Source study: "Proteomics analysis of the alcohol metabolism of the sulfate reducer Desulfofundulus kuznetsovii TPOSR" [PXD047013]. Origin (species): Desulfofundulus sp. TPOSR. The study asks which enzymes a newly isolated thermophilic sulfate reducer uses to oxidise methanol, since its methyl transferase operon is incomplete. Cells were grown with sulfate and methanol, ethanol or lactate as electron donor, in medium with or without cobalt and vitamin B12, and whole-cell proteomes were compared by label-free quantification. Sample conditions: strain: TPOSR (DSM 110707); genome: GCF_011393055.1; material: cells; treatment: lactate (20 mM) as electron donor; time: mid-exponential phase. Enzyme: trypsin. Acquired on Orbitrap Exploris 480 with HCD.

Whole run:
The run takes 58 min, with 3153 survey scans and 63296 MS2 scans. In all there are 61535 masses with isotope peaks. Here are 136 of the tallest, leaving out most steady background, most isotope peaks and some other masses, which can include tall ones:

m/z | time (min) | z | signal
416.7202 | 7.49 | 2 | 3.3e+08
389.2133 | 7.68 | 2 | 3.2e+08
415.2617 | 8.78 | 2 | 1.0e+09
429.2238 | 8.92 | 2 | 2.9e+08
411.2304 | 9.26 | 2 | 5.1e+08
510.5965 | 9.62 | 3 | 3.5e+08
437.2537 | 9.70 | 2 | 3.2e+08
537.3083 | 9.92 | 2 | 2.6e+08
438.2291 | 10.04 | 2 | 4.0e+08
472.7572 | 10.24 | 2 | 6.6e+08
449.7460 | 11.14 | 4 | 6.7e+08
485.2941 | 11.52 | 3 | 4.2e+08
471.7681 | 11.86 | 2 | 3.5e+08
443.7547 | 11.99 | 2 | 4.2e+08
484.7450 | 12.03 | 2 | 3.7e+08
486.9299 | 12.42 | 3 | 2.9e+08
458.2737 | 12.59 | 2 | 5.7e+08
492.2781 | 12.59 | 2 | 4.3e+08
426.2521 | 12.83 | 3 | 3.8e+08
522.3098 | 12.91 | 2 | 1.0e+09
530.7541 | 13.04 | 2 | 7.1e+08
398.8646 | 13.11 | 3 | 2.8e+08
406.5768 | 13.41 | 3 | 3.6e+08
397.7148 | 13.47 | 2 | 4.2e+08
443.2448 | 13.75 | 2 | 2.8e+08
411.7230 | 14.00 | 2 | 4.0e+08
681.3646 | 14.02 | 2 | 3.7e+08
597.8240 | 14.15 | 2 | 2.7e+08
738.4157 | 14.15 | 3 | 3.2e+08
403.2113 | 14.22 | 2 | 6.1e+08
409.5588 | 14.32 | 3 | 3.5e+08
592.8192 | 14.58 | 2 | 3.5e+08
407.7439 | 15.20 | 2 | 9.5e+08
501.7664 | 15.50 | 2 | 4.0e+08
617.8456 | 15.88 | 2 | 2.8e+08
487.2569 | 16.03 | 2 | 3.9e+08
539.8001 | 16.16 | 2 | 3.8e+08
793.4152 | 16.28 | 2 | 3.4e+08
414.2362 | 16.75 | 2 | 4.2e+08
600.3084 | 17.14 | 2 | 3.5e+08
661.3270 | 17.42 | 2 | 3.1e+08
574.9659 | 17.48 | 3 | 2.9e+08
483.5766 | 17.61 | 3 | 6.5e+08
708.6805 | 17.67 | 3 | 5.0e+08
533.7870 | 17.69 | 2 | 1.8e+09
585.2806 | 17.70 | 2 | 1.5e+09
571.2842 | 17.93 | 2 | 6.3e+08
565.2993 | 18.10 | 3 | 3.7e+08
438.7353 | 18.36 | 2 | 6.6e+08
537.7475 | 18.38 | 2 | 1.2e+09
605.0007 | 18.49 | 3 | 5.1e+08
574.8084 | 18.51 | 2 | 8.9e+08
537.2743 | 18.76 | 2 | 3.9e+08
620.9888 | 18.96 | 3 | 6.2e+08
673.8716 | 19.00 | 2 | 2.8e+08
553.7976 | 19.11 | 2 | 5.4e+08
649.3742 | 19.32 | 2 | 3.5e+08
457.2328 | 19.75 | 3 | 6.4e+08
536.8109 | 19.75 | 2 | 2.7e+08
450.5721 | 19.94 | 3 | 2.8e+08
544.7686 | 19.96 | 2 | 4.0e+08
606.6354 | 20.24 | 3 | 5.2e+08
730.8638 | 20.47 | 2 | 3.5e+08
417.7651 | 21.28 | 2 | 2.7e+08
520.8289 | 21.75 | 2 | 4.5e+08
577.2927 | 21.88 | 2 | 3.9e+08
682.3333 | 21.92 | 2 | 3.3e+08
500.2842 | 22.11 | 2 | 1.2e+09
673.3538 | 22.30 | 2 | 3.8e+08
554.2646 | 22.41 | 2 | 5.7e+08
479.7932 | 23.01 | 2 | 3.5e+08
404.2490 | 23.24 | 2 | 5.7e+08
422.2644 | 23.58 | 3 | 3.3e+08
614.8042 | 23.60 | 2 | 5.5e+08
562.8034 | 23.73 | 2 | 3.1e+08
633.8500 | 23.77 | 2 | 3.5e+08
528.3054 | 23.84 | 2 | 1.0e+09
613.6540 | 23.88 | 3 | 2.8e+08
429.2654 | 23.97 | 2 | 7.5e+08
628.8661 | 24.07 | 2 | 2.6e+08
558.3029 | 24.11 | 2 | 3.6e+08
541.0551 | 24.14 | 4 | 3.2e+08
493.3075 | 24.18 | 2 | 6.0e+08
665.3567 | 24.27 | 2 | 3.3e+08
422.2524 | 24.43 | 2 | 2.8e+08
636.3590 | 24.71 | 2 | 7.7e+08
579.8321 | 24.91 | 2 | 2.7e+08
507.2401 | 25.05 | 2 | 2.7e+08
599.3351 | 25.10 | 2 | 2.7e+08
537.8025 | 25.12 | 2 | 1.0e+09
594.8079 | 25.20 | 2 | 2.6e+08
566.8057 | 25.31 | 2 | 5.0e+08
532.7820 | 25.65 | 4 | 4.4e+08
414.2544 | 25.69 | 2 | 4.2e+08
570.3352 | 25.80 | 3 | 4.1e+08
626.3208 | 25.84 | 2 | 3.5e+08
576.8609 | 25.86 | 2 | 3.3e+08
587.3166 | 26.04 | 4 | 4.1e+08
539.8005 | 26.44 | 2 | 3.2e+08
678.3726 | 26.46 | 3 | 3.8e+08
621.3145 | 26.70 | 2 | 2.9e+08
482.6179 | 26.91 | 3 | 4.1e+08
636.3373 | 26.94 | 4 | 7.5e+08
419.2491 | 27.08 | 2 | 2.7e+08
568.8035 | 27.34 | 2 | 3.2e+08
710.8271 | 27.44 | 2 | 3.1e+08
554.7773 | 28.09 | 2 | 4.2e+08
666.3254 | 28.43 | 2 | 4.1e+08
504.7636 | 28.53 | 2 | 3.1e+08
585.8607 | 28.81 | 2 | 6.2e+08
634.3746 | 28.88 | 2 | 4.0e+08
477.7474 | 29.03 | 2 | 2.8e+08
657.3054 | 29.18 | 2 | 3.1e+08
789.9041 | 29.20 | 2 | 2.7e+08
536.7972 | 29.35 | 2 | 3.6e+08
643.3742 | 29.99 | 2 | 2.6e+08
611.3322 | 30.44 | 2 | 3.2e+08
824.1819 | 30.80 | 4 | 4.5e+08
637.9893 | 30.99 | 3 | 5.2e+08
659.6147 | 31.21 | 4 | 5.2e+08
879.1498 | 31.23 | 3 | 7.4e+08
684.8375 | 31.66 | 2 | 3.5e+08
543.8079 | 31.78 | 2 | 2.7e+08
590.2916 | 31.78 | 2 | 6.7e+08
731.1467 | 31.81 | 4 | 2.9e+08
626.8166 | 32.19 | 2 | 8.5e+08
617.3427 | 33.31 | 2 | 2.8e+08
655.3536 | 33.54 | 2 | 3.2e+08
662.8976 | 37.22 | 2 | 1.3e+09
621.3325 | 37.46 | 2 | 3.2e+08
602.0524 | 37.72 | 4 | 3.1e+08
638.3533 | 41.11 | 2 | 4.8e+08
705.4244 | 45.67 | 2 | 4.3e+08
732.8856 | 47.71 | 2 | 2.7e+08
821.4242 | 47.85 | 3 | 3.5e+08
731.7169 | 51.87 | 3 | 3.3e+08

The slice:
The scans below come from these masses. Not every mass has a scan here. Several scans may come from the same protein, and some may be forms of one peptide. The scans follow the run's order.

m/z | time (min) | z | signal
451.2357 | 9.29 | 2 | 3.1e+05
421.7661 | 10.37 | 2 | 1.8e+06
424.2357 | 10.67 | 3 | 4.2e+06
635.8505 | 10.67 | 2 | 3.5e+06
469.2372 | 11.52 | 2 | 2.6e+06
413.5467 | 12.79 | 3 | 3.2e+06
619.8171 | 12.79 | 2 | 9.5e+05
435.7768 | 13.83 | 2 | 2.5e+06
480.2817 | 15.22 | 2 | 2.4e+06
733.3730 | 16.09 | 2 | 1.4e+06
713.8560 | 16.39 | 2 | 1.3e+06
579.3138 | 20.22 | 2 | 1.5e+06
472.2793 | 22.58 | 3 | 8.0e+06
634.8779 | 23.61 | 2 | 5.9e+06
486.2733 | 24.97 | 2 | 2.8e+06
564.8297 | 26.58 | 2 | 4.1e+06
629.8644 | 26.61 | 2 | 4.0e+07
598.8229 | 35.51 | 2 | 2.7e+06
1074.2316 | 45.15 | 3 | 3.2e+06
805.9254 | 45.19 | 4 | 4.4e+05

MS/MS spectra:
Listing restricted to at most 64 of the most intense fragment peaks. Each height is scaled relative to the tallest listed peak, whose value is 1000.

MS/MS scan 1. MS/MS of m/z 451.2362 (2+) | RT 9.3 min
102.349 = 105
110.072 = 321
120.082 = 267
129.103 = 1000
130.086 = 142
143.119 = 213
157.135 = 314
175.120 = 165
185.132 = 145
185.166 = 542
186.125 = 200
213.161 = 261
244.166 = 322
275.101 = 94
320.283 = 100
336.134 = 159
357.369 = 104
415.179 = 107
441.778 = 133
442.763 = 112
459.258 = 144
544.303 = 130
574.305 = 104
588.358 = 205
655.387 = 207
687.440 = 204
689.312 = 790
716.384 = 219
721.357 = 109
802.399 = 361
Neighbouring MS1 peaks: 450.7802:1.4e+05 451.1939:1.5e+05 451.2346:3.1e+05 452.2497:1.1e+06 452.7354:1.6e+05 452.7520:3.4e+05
Candidate: VLDDSQPK
How sure: 0.99
Protein: DNA primase (dnaG, A0A1M6A5H1, Desulfofundulus thermosubterraneus)
Marked peaks:
- 129.103: y1-H2O
- 689.312: y6
- 185.166: a2
- 802.399: y7
- 244.166: y2
- 213.161: b2
- 459.258: y4
- 130.086: y1-NH3

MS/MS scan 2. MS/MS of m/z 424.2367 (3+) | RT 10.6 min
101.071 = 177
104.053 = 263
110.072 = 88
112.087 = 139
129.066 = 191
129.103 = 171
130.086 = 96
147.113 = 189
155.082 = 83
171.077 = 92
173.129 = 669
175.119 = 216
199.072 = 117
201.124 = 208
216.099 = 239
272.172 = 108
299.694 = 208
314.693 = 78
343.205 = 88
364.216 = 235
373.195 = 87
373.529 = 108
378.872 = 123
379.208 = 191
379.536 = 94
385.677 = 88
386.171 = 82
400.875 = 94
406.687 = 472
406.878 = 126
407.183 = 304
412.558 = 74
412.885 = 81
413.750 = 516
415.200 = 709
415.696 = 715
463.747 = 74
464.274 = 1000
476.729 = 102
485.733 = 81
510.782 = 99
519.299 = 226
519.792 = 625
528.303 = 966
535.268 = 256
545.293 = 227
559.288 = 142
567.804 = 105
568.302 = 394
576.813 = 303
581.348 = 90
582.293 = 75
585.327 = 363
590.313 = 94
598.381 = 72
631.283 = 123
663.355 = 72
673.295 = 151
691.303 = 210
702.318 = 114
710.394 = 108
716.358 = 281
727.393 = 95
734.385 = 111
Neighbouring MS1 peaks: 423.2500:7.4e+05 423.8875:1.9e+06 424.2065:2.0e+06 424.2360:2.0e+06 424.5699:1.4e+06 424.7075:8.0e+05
Candidate: TNQTVEAVRPR
How sure: 0.99
Protein: 3'-phosphate/5'-hydroxy nucleic acid ligase (SAMN02745219_00991, A0A1M6DNX5, Desulfofundulus thermosubterraneus)
Marked peaks:
- 464.274: y8^2+
- 528.303: y9^2+
- 519.792: y9-NH3^2+
- 413.750: y7^2+
- 585.327: y10^2+
- 576.813: y10-NH3^2+
- 216.099: b2
- 364.216: y6^2+
- 519.299: y9-H2O^2+
- 175.119: y1
- 299.694: y5^2+
- 101.071: Q immonium
- 112.087: R-NH3 immonium
- 199.072: b2-NH3
- 710.394: y6-NH3
- 272.172: y2
- 581.348: y5-NH3
- 598.381: y5

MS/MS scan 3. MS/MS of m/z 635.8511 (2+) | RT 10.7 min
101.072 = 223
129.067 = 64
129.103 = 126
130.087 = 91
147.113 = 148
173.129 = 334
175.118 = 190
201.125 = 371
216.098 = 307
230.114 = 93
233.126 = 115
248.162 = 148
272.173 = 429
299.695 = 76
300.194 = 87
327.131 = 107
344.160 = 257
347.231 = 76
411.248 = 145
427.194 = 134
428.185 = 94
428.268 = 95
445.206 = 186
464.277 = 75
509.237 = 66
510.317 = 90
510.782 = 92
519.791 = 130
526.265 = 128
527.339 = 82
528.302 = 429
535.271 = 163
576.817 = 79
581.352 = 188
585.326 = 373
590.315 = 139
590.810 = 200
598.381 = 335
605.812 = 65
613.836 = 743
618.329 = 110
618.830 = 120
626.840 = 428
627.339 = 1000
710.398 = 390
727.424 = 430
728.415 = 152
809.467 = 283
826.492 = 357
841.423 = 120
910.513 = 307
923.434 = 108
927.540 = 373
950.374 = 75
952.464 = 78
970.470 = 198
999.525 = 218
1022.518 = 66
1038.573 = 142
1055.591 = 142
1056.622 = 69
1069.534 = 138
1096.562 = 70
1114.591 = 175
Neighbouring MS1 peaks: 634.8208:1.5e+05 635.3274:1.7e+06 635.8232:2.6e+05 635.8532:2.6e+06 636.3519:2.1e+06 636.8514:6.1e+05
The same neutral mass as scan 2, in a different charge state and at about the same time. The peaks in common include scan 2's b2, y1, y2, y5, y5^2+, y8^2+, y9^2+ and y10^2+.
Candidate: TNQTVEAVRPR
How sure: 0.99
Protein: 3'-phosphate/5'-hydroxy nucleic acid ligase (SAMN02745219_00991, A0A1M6DNX5, Desulfofundulus thermosubterraneus)
Marked peaks:
- 627.339: parent-NH3^2+
- 727.424: y6
- 272.173: y2
- 528.302: y9^2+
- 626.840: parent-H2O^2+
- 710.398: y6-NH3
- 585.326: y10^2+
- 927.540: y8
- 826.492: y7
- 598.381: y5
- 910.513: y8-NH3
- 216.098: b2
- 809.467: y7-NH3
- 344.160: b3
- 101.072: Q immonium
- 999.525: b9
- 175.118: y1
- 581.352: y5-NH3
- 445.206: b4
- 411.248: y3-NH3
- 1038.573: y9-NH3
- 1055.591: y9
- 427.194: b4-H2O
- 519.791: y9-NH3^2+
- 526.265: b5-H2O
- 327.131: b3-NH3
- 428.268: y3
- 428.185: b4-NH3
- 230.114: int. QT
- 510.317: y4-NH3
- 527.339: y4
- 576.817: y10-NH3^2+
- 299.695: y5^2+
- 464.277: y8^2+
Looks chimeric with: SLVENHGGEVTK (2+, m/z 635.33): y1 147.113, b2 201.125, y2 248.162, b3 300.194, y3 347.231, y6 590.315, y8 841.423, y10 1069.534

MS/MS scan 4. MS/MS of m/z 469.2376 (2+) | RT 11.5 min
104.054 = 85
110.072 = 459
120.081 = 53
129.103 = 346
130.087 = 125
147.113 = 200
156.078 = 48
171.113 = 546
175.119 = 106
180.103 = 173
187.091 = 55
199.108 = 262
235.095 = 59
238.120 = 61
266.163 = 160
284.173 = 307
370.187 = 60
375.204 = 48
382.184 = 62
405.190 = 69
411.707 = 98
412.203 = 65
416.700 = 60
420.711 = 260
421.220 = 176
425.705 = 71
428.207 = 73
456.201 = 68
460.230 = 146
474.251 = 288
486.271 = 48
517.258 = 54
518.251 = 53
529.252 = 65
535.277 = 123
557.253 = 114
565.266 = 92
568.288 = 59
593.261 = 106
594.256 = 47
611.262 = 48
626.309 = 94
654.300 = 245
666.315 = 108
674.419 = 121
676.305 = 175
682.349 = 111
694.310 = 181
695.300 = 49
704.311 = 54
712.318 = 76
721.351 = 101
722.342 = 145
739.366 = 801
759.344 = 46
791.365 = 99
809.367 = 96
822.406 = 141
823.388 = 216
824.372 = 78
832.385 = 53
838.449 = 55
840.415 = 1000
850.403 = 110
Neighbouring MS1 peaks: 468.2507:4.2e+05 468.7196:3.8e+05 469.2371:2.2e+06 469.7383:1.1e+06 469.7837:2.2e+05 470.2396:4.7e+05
Candidate: PTGFNHHK
How sure: 0.99
Protein: 3'-phosphate/5'-hydroxy nucleic acid ligase (SAMN02745219_00991, A0A1M6DNX5, Desulfofundulus thermosubterraneus)
Marked peaks:
- 840.415: y7
- 739.366: y6
- 171.113: a2
- 110.072: H immonium
- 129.103: y1-H2O
- 284.173: y2
- 199.108: b2
- 420.711: y7^2+
- 654.300: b6
- 823.388: y7-NH3
- 147.113: y1
- 266.163: y2-H2O
- 460.230: parent-H2O^2+
- 722.342: y6-NH3
- 822.406: y7-H2O
- 130.087: y1-NH3
- 535.277: y4
- 682.349: y5
- 791.365: b7
- 411.707: y7-H2O^2+
- 626.309: a6
- 456.201: int. GFNH
- 238.120: b3-H2O
- 370.187: y6^2+
- 518.251: y4-NH3
- 120.081: F immonium

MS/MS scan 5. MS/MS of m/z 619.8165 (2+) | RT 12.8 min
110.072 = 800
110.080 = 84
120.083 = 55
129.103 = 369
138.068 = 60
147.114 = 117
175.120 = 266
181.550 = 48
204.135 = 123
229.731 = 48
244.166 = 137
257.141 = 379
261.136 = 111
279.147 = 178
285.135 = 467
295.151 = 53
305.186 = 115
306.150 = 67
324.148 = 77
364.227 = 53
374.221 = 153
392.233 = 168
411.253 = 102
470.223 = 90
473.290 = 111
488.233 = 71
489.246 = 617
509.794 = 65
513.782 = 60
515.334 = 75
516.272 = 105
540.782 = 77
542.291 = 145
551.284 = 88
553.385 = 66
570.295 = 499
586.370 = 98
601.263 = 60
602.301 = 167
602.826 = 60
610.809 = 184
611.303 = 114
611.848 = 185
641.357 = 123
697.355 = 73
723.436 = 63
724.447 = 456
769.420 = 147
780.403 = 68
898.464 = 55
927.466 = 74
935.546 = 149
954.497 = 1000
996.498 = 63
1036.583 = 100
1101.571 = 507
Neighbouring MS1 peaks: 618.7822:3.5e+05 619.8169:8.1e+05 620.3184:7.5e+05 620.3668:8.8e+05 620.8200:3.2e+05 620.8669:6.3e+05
Candidate: HFGQQVMVHR
How sure: 0.99
Protein: 3'-phosphate/5'-hydroxy nucleic acid ligase (SAMN02745219_00991, A0A1M6DNX5, Desulfofundulus thermosubterraneus)
Marked peaks:
- 954.497: y8
- 110.072: H immonium
- 1101.571: y9
- 285.135: b2
- 257.141: a2
- 175.120: y1
- 610.809: parent-H2O^2+
- 769.420: y6
- 542.291: y4
- 641.357: y5
- 611.303: parent-NH3^2+
- 411.253: y3
- 470.223: b4
- 551.284: y9^2+
- 324.148: b3-H2O
- 927.466: b8
- 697.355: b6
- 120.083: F immonium
- 295.151: y2-NH3

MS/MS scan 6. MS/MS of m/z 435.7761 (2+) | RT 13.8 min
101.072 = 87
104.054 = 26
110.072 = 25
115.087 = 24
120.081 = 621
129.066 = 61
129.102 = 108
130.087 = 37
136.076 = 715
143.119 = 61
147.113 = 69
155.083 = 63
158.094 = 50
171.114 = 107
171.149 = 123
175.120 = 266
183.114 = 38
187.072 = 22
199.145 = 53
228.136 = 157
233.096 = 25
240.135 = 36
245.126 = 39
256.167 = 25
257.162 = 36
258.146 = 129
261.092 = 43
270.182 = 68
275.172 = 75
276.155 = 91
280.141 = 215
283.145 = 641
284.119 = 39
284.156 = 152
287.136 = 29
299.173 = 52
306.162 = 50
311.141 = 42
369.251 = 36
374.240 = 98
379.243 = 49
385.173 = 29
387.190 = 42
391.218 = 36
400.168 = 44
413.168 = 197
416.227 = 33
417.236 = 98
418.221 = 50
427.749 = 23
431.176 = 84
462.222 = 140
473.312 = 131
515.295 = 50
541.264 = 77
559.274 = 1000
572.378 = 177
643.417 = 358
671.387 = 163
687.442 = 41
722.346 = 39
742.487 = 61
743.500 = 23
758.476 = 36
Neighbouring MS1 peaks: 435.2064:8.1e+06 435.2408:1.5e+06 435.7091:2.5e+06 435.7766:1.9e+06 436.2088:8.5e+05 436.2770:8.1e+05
Candidate: GAVAVVVQK
How sure: 0.99
Protein: UDP-N-acetylmuramoyl-L-alanyl-D-glutamate--2,6-diaminopimelate ligase (murE, A0A1M6CC27, Desulfofundulus thermosubterraneus)
Marked peaks:
- 643.417: y6
- 572.378: y5
- 228.136: b3
- 473.312: y4
- 258.146: y2-NH3
- 129.102: y1-H2O
- 374.240: y3
- 101.072: a2
- 275.172: y2
- 147.113: y1
- 129.066: b2
- 742.487: y7
- 299.173: b4
- 130.087: y1-NH3
- 257.162: y2-H2O

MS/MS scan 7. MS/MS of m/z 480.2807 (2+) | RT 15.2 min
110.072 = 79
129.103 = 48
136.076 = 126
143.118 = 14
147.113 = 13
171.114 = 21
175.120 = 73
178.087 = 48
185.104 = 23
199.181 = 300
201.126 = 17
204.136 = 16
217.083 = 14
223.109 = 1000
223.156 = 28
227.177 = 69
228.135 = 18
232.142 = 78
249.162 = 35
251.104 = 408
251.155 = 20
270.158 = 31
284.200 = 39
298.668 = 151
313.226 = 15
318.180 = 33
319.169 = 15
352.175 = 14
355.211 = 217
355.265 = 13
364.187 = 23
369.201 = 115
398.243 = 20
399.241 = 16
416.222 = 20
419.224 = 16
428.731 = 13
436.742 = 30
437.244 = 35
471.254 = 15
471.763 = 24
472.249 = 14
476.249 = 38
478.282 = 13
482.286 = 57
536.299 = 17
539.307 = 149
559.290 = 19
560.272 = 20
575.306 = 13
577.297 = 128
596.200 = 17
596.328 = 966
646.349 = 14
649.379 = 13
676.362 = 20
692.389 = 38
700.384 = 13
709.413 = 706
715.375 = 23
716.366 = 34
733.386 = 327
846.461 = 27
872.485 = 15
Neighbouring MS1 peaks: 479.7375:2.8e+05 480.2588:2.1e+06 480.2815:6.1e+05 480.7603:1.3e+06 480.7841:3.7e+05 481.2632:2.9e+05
Candidate: LIGVTGTNGK
How sure: 0.99
Protein: UDP-N-acetylmuramoyl-L-alanyl-D-glutamate--2,6-diaminopimelate ligase (murE, A0A1M6CC27, Desulfofundulus thermosubterraneus)
Marked peaks:
- 733.386: y8
- 199.181: a2
- 577.297: y6
- 227.177: b2
- 129.103: y1-H2O
- 284.200: b3
- 476.249: y5
- 716.366: y8-NH3
- 318.180: y3
- 846.461: y9
- 471.763: parent-NH3^2+
- 715.375: y8-H2O
- 560.272: y6-NH3
- 676.362: y7
- 559.290: y6-H2O
- 419.224: y4
- 204.136: y2
- 147.113: y1

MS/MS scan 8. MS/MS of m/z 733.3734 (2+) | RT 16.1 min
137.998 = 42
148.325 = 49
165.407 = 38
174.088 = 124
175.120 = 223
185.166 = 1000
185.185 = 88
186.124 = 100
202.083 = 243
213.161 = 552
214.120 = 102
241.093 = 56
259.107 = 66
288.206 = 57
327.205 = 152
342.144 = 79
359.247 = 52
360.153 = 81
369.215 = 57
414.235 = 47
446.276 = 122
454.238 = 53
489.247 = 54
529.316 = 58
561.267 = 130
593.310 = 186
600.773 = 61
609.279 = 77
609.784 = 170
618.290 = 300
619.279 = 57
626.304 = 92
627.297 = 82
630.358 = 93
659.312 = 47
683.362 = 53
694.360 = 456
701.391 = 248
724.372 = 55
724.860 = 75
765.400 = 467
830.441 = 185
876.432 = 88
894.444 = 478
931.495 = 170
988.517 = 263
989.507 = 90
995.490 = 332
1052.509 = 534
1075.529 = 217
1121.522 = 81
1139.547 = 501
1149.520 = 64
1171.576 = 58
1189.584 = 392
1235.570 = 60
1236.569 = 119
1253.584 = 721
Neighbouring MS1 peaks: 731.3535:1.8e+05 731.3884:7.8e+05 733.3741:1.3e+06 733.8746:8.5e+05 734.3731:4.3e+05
Candidate: LVNSGTEATM(ox)SALR
How sure: 0.99
Protein: Glutamate-1-semialdehyde 2,1-aminomutase (hemL, A0A1M6L7K0, Desulfofundulus thermosubterraneus)
Marked peaks:
- 185.166: a2
- 1253.584: y12
- 213.161: b2
- 1052.509: y10
- 1139.547: y11
- 894.444: y8
- 765.400: y7
- 694.360: y6
- 1189.584: y12-CH4SO
- 995.490: y9
- 618.290: y12-H2O^2+
- 988.517: y10-CH4SO
- 202.083: int. NS
- 175.120: y1
- 593.310: y5
- 830.441: y8-CH4SO
- 931.495: y9-CH4SO
- 327.205: b3
- 561.267: y11-H2O^2+
- 174.088: int. NS-CO
- 446.276: y4
- 1236.569: y12-NH3
- 214.120: int. VN
- 186.124: int. VN-CO
- 630.358: y6-CH4SO
- 876.432: y8-H2O
- 627.297: y12^2+
- 360.153: int. NSGT
- 1121.522: y11-H2O
- 724.860: parent-NH3^2+
- 259.107: int. NSG
- 1235.570: y12-H2O
- 529.316: y5-CH4SO
- 288.206: y2
- 241.093: int. NSG-H2O
- 724.372: parent-H2O^2+
- 489.247: y9-H2O^2+
- 454.238: b5-NH3
- 359.247: y3
- 414.235: b4

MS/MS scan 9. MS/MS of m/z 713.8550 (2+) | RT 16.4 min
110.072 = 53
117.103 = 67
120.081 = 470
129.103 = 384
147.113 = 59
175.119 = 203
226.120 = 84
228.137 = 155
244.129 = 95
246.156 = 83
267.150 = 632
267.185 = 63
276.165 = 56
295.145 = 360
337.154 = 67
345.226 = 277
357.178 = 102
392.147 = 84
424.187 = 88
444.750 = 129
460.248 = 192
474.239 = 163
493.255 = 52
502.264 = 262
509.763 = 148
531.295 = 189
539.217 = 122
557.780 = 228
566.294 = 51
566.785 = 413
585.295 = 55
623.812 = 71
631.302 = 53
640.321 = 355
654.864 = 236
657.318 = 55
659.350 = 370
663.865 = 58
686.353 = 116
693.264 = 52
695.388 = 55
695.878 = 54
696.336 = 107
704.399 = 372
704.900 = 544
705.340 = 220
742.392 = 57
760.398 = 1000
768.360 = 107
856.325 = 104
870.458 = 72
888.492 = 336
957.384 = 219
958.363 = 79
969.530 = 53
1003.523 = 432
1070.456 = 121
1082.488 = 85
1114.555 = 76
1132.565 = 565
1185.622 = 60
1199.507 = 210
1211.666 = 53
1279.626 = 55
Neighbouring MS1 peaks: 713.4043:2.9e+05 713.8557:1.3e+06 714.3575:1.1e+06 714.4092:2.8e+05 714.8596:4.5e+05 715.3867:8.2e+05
Candidate: FFEDKTQADVAR
How sure: 0.99
Protein: RNA polymerase sigma factor (SAMN02745219_01978, A0A1M6HDQ1, Desulfofundulus thermosubterraneus)
Marked peaks:
- 760.398: y7
- 267.150: a2
- 1132.565: y10
- 120.081: F immonium
- 1003.523: y9
- 566.785: y10^2+
- 659.350: y6
- 295.145: b2
- 640.321: y11^2+
- 888.492: y8
- 345.226: y3
- 502.264: y9^2+
- 557.780: y10-H2O^2+
- 705.340: parent-NH3^2+
- 175.119: y1
- 460.248: y4
- 531.295: y5
- 444.750: y8^2+
- 539.217: b4
- 768.360: b6
- 357.178: int. ADVA
- 244.129: int. DK
- 424.187: b3
- 1082.488: b9
- 392.147: int. FED
- 246.156: y2
- 1114.555: y10-H2O
- 742.392: y7-H2O
- 1279.626: y11
- 493.255: y9-H2O^2+

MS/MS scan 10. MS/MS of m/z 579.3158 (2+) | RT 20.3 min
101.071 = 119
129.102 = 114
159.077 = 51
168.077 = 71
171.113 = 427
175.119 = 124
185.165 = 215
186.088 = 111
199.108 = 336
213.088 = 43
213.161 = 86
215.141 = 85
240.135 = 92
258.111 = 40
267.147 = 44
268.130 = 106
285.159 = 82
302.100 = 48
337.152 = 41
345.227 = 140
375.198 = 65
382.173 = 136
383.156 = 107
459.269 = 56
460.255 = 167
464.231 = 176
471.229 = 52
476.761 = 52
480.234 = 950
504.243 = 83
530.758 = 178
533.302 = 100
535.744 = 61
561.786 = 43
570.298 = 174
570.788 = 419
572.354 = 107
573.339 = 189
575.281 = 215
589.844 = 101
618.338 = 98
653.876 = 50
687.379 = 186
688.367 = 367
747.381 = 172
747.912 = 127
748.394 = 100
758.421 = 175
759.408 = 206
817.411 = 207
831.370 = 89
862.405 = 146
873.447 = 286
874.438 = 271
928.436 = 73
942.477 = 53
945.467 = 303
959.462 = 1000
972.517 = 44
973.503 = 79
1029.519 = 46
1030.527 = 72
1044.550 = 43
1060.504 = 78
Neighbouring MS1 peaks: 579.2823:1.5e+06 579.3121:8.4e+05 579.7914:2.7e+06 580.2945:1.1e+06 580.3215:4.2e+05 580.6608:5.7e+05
Candidate: LVQELAEAER
How sure: 0.99
Protein: DNA primase (dnaG, A0A1M6A5H1, Desulfofundulus thermosubterraneus)
Marked peaks:
- 688.367: y6
- 945.467: y8
- 185.165: a2
- 575.281: y5
- 817.411: y7
- 464.231: y8-H2O^2+
- 175.119: y1
- 101.071: Q immonium
- 213.161: b2
- 504.243: y4
- 928.436: y8-NH3
- 375.198: y3

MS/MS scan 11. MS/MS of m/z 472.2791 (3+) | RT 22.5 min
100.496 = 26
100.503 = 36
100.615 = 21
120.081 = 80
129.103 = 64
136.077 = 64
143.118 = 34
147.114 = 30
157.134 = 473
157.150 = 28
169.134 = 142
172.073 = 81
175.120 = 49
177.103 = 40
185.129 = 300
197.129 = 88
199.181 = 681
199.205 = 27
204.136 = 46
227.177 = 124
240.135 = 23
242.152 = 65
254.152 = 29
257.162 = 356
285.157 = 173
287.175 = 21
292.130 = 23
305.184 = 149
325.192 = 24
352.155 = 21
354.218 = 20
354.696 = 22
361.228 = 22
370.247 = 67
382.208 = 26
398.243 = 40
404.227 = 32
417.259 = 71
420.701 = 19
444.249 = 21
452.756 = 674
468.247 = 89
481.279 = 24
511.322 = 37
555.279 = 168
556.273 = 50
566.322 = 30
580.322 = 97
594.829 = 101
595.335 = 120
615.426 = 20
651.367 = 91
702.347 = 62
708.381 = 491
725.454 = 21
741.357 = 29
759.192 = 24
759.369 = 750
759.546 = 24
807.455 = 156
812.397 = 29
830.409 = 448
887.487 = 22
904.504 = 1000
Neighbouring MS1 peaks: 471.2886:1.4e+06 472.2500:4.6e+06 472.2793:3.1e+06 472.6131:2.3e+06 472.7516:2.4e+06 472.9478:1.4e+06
Candidate: IIGGGLPVGAYGGKR
How sure: 0.99
Protein: Glutamate-1-semialdehyde 2,1-aminomutase (hemL, A0A1M6L7K0, Desulfofundulus thermosubterraneus)
Marked peaks:
- 904.504: y9
- 199.181: a2
- 452.756: y9^2+
- 708.381: y7
- 285.157: int. IGGG
- 807.455: y8
- 169.134: int. PV-CO
- 227.177: b2
- 595.335: y13^2+ iso1
- 594.829: y13^2+
- 580.322: y5
- 651.367: y6
- 197.129: int. PV
- 172.073: int. GGG
- 417.259: y4
- 370.247: a5
- 136.077: Y immonium
- 175.120: y1
- 398.243: b5
- 511.322: b6
- 404.227: y8^2+
- 566.322: y12^2+
- 254.152: int. PVG
- 325.192: int. GGLP
- 292.130: int. GAY
- 887.487: y9-NH3
- 354.696: y7^2+
- 444.249: y9-NH3^2+

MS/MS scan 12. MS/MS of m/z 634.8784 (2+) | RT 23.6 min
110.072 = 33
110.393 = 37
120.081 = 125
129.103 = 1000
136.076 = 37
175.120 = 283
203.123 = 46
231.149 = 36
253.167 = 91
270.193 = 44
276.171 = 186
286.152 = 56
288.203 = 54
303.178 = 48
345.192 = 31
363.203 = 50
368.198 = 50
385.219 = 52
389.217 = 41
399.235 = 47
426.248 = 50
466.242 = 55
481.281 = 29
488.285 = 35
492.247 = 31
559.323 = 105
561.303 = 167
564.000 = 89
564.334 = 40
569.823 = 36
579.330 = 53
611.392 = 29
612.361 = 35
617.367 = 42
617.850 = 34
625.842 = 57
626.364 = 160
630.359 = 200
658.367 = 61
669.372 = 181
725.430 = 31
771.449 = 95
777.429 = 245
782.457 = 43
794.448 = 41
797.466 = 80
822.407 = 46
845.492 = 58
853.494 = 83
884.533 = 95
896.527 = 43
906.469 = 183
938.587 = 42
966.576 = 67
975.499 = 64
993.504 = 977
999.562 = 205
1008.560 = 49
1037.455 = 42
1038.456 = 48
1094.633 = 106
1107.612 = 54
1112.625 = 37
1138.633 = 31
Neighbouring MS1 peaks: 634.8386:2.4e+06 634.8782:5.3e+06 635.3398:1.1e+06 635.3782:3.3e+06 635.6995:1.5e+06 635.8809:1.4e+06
Candidate: LRDILNQIQR
How sure: 0.99
Protein: 3'-phosphate/5'-hydroxy nucleic acid ligase (SAMN02745219_00991, A0A1M6DNX5, Desulfofundulus thermosubterraneus)
Marked peaks:
- 175.120: y1
- 999.562: y8
- 626.364: parent-NH3^2+
- 1094.633: b9
- 884.533: y7
- 771.449: y6
- 253.167: b2-NH3
- 853.494: b7
- 966.576: b8
- 658.367: y5
- 286.152: y2-NH3
- 385.219: b3
- 368.198: b3-NH3
- 303.178: y2
- 399.235: y3-NH3
- 270.193: b2
- 938.587: a8
- 569.823: y9-NH3^2+
- 1138.633: y9-NH3
- 725.430: b6
- 481.281: b4-NH3
- 611.392: b5
Looks chimeric with: FKSEFAAVVDR (2+, m/z 634.84): b2 276.171, b3 363.203, y3 389.217, y4 488.285, b4 492.247, y5 559.323, y6 630.359, y7 777.429, y8 906.469, y9 993.504

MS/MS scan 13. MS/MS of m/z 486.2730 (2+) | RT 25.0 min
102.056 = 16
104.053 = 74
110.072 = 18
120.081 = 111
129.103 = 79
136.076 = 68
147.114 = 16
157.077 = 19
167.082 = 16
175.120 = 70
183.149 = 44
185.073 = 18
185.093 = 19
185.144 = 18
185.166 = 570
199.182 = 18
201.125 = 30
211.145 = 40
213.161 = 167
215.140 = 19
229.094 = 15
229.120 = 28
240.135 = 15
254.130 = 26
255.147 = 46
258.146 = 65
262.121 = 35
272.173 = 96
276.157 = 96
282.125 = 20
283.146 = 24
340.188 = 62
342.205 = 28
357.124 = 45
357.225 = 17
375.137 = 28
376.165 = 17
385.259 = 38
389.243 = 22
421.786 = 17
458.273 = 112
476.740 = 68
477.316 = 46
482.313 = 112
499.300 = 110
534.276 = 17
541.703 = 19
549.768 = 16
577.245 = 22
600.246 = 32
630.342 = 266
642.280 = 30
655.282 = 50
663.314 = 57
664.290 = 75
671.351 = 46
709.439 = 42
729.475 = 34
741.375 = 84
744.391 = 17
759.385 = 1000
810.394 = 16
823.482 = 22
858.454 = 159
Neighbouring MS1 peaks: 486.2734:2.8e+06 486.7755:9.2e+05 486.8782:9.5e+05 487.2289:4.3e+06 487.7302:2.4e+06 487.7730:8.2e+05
Candidate: LVEMNLPR
How sure: 0.99
Protein: RNA polymerase sigma factor (SAMN02745219_01978, A0A1M6HDQ1, Desulfofundulus thermosubterraneus)
Marked peaks:
- 759.385: y6
- 185.166: a2
- 630.342: y5
- 213.161: b2
- 858.454: y7
- 499.300: y4
- 272.173: y2
- 741.375: y6-H2O
- 104.053: M immonium
- 175.120: y1
- 255.147: y2-NH3
- 357.124: int. EMN-H2O
- 183.149: int. LP-CO
- 211.145: int. LP
- 385.259: y3
- 201.125: int. VE-CO
- 375.137: int. EMN
- 342.205: b3
- 229.120: int. VE
- 102.056: E immonium

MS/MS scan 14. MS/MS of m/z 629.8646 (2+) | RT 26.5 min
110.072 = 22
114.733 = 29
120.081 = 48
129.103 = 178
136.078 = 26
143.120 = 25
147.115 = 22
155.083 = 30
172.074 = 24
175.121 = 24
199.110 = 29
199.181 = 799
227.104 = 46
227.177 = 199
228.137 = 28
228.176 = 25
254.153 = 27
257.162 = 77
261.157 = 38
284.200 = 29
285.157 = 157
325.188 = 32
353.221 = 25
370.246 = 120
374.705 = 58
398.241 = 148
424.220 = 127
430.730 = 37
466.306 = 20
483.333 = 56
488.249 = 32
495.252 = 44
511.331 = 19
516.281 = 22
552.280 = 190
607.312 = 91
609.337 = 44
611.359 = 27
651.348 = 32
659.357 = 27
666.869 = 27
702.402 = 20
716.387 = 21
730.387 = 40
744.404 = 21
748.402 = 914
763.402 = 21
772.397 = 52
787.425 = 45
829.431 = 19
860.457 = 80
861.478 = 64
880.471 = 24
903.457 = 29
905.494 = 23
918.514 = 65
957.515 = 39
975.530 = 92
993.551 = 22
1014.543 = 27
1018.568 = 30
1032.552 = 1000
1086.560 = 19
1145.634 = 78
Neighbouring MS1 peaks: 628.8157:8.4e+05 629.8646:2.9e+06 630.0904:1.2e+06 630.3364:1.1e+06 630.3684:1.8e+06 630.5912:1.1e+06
Compared with scan 11, the neutral mass is about 156.10 Da lighter. The peaks in common include that scan's b2, b5 and b6. Shifted by that mass: scan 11's y4 to 261.157 (y3 here), y5 to 424.220 (y4 here), y7 to 552.280 (y6 here), y8 to 651.348 (y7 here), y9 to 748.402 (y8 here).
Candidate: IIGGGLPVGAYGGK
How sure: 0.99
Protein: Glutamate-1-semialdehyde 2,1-aminomutase (hemL, A0A1M6L7K0, Desulfofundulus thermosubterraneus)
Marked peaks:
- 1032.552: y12
- 748.402: y8
- 199.181: a2
- 227.177: b2
- 552.280: y6
- 129.103: y1-H2O
- 285.157: int. IGGG
- 398.241: b5
- 424.220: y4
- 370.246: a5
- 975.530: y11
- 1145.634: y13
- 918.514: y10
- 374.705: y8^2+
- 483.333: a6
- 261.157: y3
- 325.188: int. GGLP
- 488.249: int. PVGAY
- 651.348: y7
- 284.200: b3
- 228.137: int. IGG
- 254.153: int. PVG
- 136.078: Y immonium
- 172.074: int. GGG
- 147.115: y1
- 511.331: b6

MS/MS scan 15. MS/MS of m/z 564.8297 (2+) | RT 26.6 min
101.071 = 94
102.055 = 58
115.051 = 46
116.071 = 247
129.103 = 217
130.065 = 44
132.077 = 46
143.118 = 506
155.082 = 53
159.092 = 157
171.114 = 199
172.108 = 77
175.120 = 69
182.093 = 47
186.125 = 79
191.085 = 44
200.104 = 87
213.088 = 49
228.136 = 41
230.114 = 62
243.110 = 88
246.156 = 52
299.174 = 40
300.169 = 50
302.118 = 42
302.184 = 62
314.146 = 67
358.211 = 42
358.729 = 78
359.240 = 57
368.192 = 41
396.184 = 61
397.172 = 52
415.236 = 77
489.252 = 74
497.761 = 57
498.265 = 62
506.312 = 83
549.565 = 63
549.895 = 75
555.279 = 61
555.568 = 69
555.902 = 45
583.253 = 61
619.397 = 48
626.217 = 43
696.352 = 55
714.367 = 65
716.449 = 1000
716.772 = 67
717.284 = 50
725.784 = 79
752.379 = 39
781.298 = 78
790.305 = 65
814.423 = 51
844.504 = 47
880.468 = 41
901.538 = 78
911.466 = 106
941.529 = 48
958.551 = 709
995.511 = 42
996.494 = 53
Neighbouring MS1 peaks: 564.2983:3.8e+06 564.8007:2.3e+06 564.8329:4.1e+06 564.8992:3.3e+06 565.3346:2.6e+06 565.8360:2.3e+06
Candidate: AVGGQPLFIAR
How sure: 0.90
Protein: Glutamate-1-semialdehyde 2,1-aminomutase (hemL, A0A1M6L7K0, Desulfofundulus thermosubterraneus)
Marked peaks:
- 716.449: y6
- 958.551: y9
- 143.118: a2
- 171.114: b2
- 101.071: Q immonium
- 243.110: int. GGQ
- 506.312: y4
- 358.729: y6^2+
- 901.538: y8
- 175.120: y1
- 396.184: b5-NH3
- 359.240: y3
- 246.156: y2
- 941.529: y9-NH3
- 619.397: y5
- 844.504: y7
- 115.051: int. GG
- 228.136: b3

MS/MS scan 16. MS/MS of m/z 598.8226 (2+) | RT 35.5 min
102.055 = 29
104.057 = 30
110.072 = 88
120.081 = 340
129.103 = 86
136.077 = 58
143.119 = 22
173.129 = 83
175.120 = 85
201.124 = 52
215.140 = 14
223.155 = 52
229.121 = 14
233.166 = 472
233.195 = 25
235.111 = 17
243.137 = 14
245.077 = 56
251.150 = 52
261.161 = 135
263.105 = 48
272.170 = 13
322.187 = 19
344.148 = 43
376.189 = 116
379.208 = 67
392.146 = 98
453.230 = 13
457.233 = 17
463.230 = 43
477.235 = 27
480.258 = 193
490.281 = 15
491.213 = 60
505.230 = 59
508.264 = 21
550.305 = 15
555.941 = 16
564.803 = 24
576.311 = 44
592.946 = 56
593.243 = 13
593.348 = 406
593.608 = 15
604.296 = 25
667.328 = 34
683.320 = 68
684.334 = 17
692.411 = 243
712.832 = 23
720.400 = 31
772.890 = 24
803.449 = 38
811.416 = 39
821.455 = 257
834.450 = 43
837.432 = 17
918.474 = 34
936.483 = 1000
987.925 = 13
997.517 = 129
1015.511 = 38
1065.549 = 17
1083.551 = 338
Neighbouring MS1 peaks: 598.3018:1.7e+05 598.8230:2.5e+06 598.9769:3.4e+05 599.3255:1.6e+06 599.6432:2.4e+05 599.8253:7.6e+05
Candidate: IFDEVITGFR
How sure: 0.99
Protein: Glutamate-1-semialdehyde 2,1-aminomutase (hemL, A0A1M6L7K0, Desulfofundulus thermosubterraneus)
Marked peaks:
- 936.483: y8
- 233.166: a2
- 593.348: y5
- 120.081: F immonium
- 1083.551: y9
- 821.455: y7
- 692.411: y6
- 480.258: y4
- 261.161: b2
- 376.189: b3
- 392.146: int. FDE
- 175.120: y1
- 379.208: y3
- 491.213: int. FDEV
- 505.230: b4
- 245.077: int. DE
- 201.124: int. EV-CO
- 263.105: int. FD
- 576.311: y5-NH3
- 344.148: int. DEV
- 463.230: y4-NH3
- 803.449: y7-H2O
- 918.474: y8-H2O
- 102.055: E immonium
- 477.235: a4
- 604.296: b5
- 322.187: y2
- 1065.549: y9-H2O
- 235.111: int. FD-CO
- 457.233: int. DEVI
- 229.121: int. EV
- 215.140: int. IT

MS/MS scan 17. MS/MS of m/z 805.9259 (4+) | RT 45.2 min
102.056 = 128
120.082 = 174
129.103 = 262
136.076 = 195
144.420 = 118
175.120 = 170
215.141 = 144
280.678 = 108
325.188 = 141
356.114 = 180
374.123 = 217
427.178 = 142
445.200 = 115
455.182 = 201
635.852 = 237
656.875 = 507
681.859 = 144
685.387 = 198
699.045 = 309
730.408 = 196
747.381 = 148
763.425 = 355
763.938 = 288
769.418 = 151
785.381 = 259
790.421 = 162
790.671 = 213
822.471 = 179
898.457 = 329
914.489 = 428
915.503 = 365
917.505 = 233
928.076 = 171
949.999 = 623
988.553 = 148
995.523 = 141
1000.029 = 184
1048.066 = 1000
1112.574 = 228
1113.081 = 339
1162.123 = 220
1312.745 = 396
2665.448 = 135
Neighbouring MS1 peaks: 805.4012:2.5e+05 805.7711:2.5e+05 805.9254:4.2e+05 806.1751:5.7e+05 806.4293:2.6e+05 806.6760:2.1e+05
Candidate: EGEDIAAVIVEPVAGNMGVVPPREGFLEGLR
How sure: 0.90
Protein: Glutamate-1-semialdehyde 2,1-aminomutase (hemL, A0A1M6L7K0, Desulfofundulus thermosubterraneus)
Marked peaks:
- 1048.066: y20^2+
- 949.999: y18^2+
- 914.489: y17^2+
- 763.425: y14^2+
- 1113.081: y21^2+ iso1
- 898.457: b9
- 699.045: y20^3+
- 785.381: b8
- 635.852: y11^2+
- 1112.574: y21^2+
- 1162.123: y22^2+
- 685.387: y12^2+
- 120.082: F immonium
- 175.120: y1
- 325.188: int. PVAG
- 102.056: a1

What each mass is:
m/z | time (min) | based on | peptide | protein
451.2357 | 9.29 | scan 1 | VLDDSQPK | dnaG
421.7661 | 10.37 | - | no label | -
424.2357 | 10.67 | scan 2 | TNQTVEAVRPR | 3'-phosphate/5'-hydroxy nucleic acid ligase (A0A1M6DNX5)
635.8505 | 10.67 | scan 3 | TNQTVEAVRPR | 3'-phosphate/5'-hydroxy nucleic acid ligase (A0A1M6DNX5)
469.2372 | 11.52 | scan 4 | PTGFNHHK | 3'-phosphate/5'-hydroxy nucleic acid ligase (A0A1M6DNX5)
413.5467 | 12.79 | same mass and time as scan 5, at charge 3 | HFGQQVMVHR | 3'-phosphate/5'-hydroxy nucleic acid ligase (A0A1M6DNX5)
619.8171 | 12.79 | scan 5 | HFGQQVMVHR | 3'-phosphate/5'-hydroxy nucleic acid ligase (A0A1M6DNX5)
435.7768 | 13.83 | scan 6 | GAVAVVVQK | murE
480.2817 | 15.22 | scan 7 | LIGVTGTNGK | murE
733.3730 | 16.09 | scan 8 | LVNSGTEATM(ox)SALR | hemL
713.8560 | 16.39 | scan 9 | FFEDKTQADVAR | RNA polymerase sigma factor (A0A1M6HDQ1)
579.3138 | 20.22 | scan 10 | LVQELAEAER | dnaG
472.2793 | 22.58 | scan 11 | IIGGGLPVGAYGGKR | hemL
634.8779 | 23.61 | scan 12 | LRDILNQIQR | 3'-phosphate/5'-hydroxy nucleic acid ligase (A0A1M6DNX5)
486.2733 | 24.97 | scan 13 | LVEMNLPR | RNA polymerase sigma factor (A0A1M6HDQ1)
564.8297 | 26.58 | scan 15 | AVGGQPLFIAR | hemL
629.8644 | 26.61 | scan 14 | IIGGGLPVGAYGGK | hemL
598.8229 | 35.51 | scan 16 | IFDEVITGFR | hemL
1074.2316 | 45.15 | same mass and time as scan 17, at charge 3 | EGEDIAAVIVEPVAGNMGVVPPREGFLEGLR | hemL
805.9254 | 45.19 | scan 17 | EGEDIAAVIVEPVAGNMGVVPPREGFLEGLR | hemL

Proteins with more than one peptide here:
- Scans 1 and 10: 2 peptides of DNA primase (dnaG, A0A1M6A5H1, Desulfofundulus thermosubterraneus). These scans cover residues 222-229 and 555-564 of its 603 residues.
- Scans 2, 3, 4, 5 and 12: 4 peptides of 3'-phosphate/5'-hydroxy nucleic acid ligase (SAMN02745219_00991, A0A1M6DNX5, Desulfofundulus thermosubterraneus). These scans cover residues 81-101, 104-111 and 263-272 of its 384 residues.
- Scans 6 and 7: 2 peptides of UDP-N-acetylmuramoyl-L-alanyl-D-glutamate--2,6-diaminopimelate ligase (murE, A0A1M6CC27, Desulfofundulus thermosubterraneus). These scans cover residues 59-67 and 104-113 of its 493 residues.
- Scans 8, 11, 14, 15, 16 and 17: 6 peptides of Glutamate-1-semialdehyde 2,1-aminomutase (hemL, A0A1M6L7K0, Desulfofundulus thermosubterraneus). These scans cover residues 30-40, 113-126, 196-226, 237-246 and 268-282 of its 430 residues.
- Scans 9 and 13: 2 peptides of RNA polymerase sigma factor (SAMN02745219_01978, A0A1M6HDQ1, Desulfofundulus thermosubterraneus). These scans cover residues 5-12 and 219-230 of its 260 residues.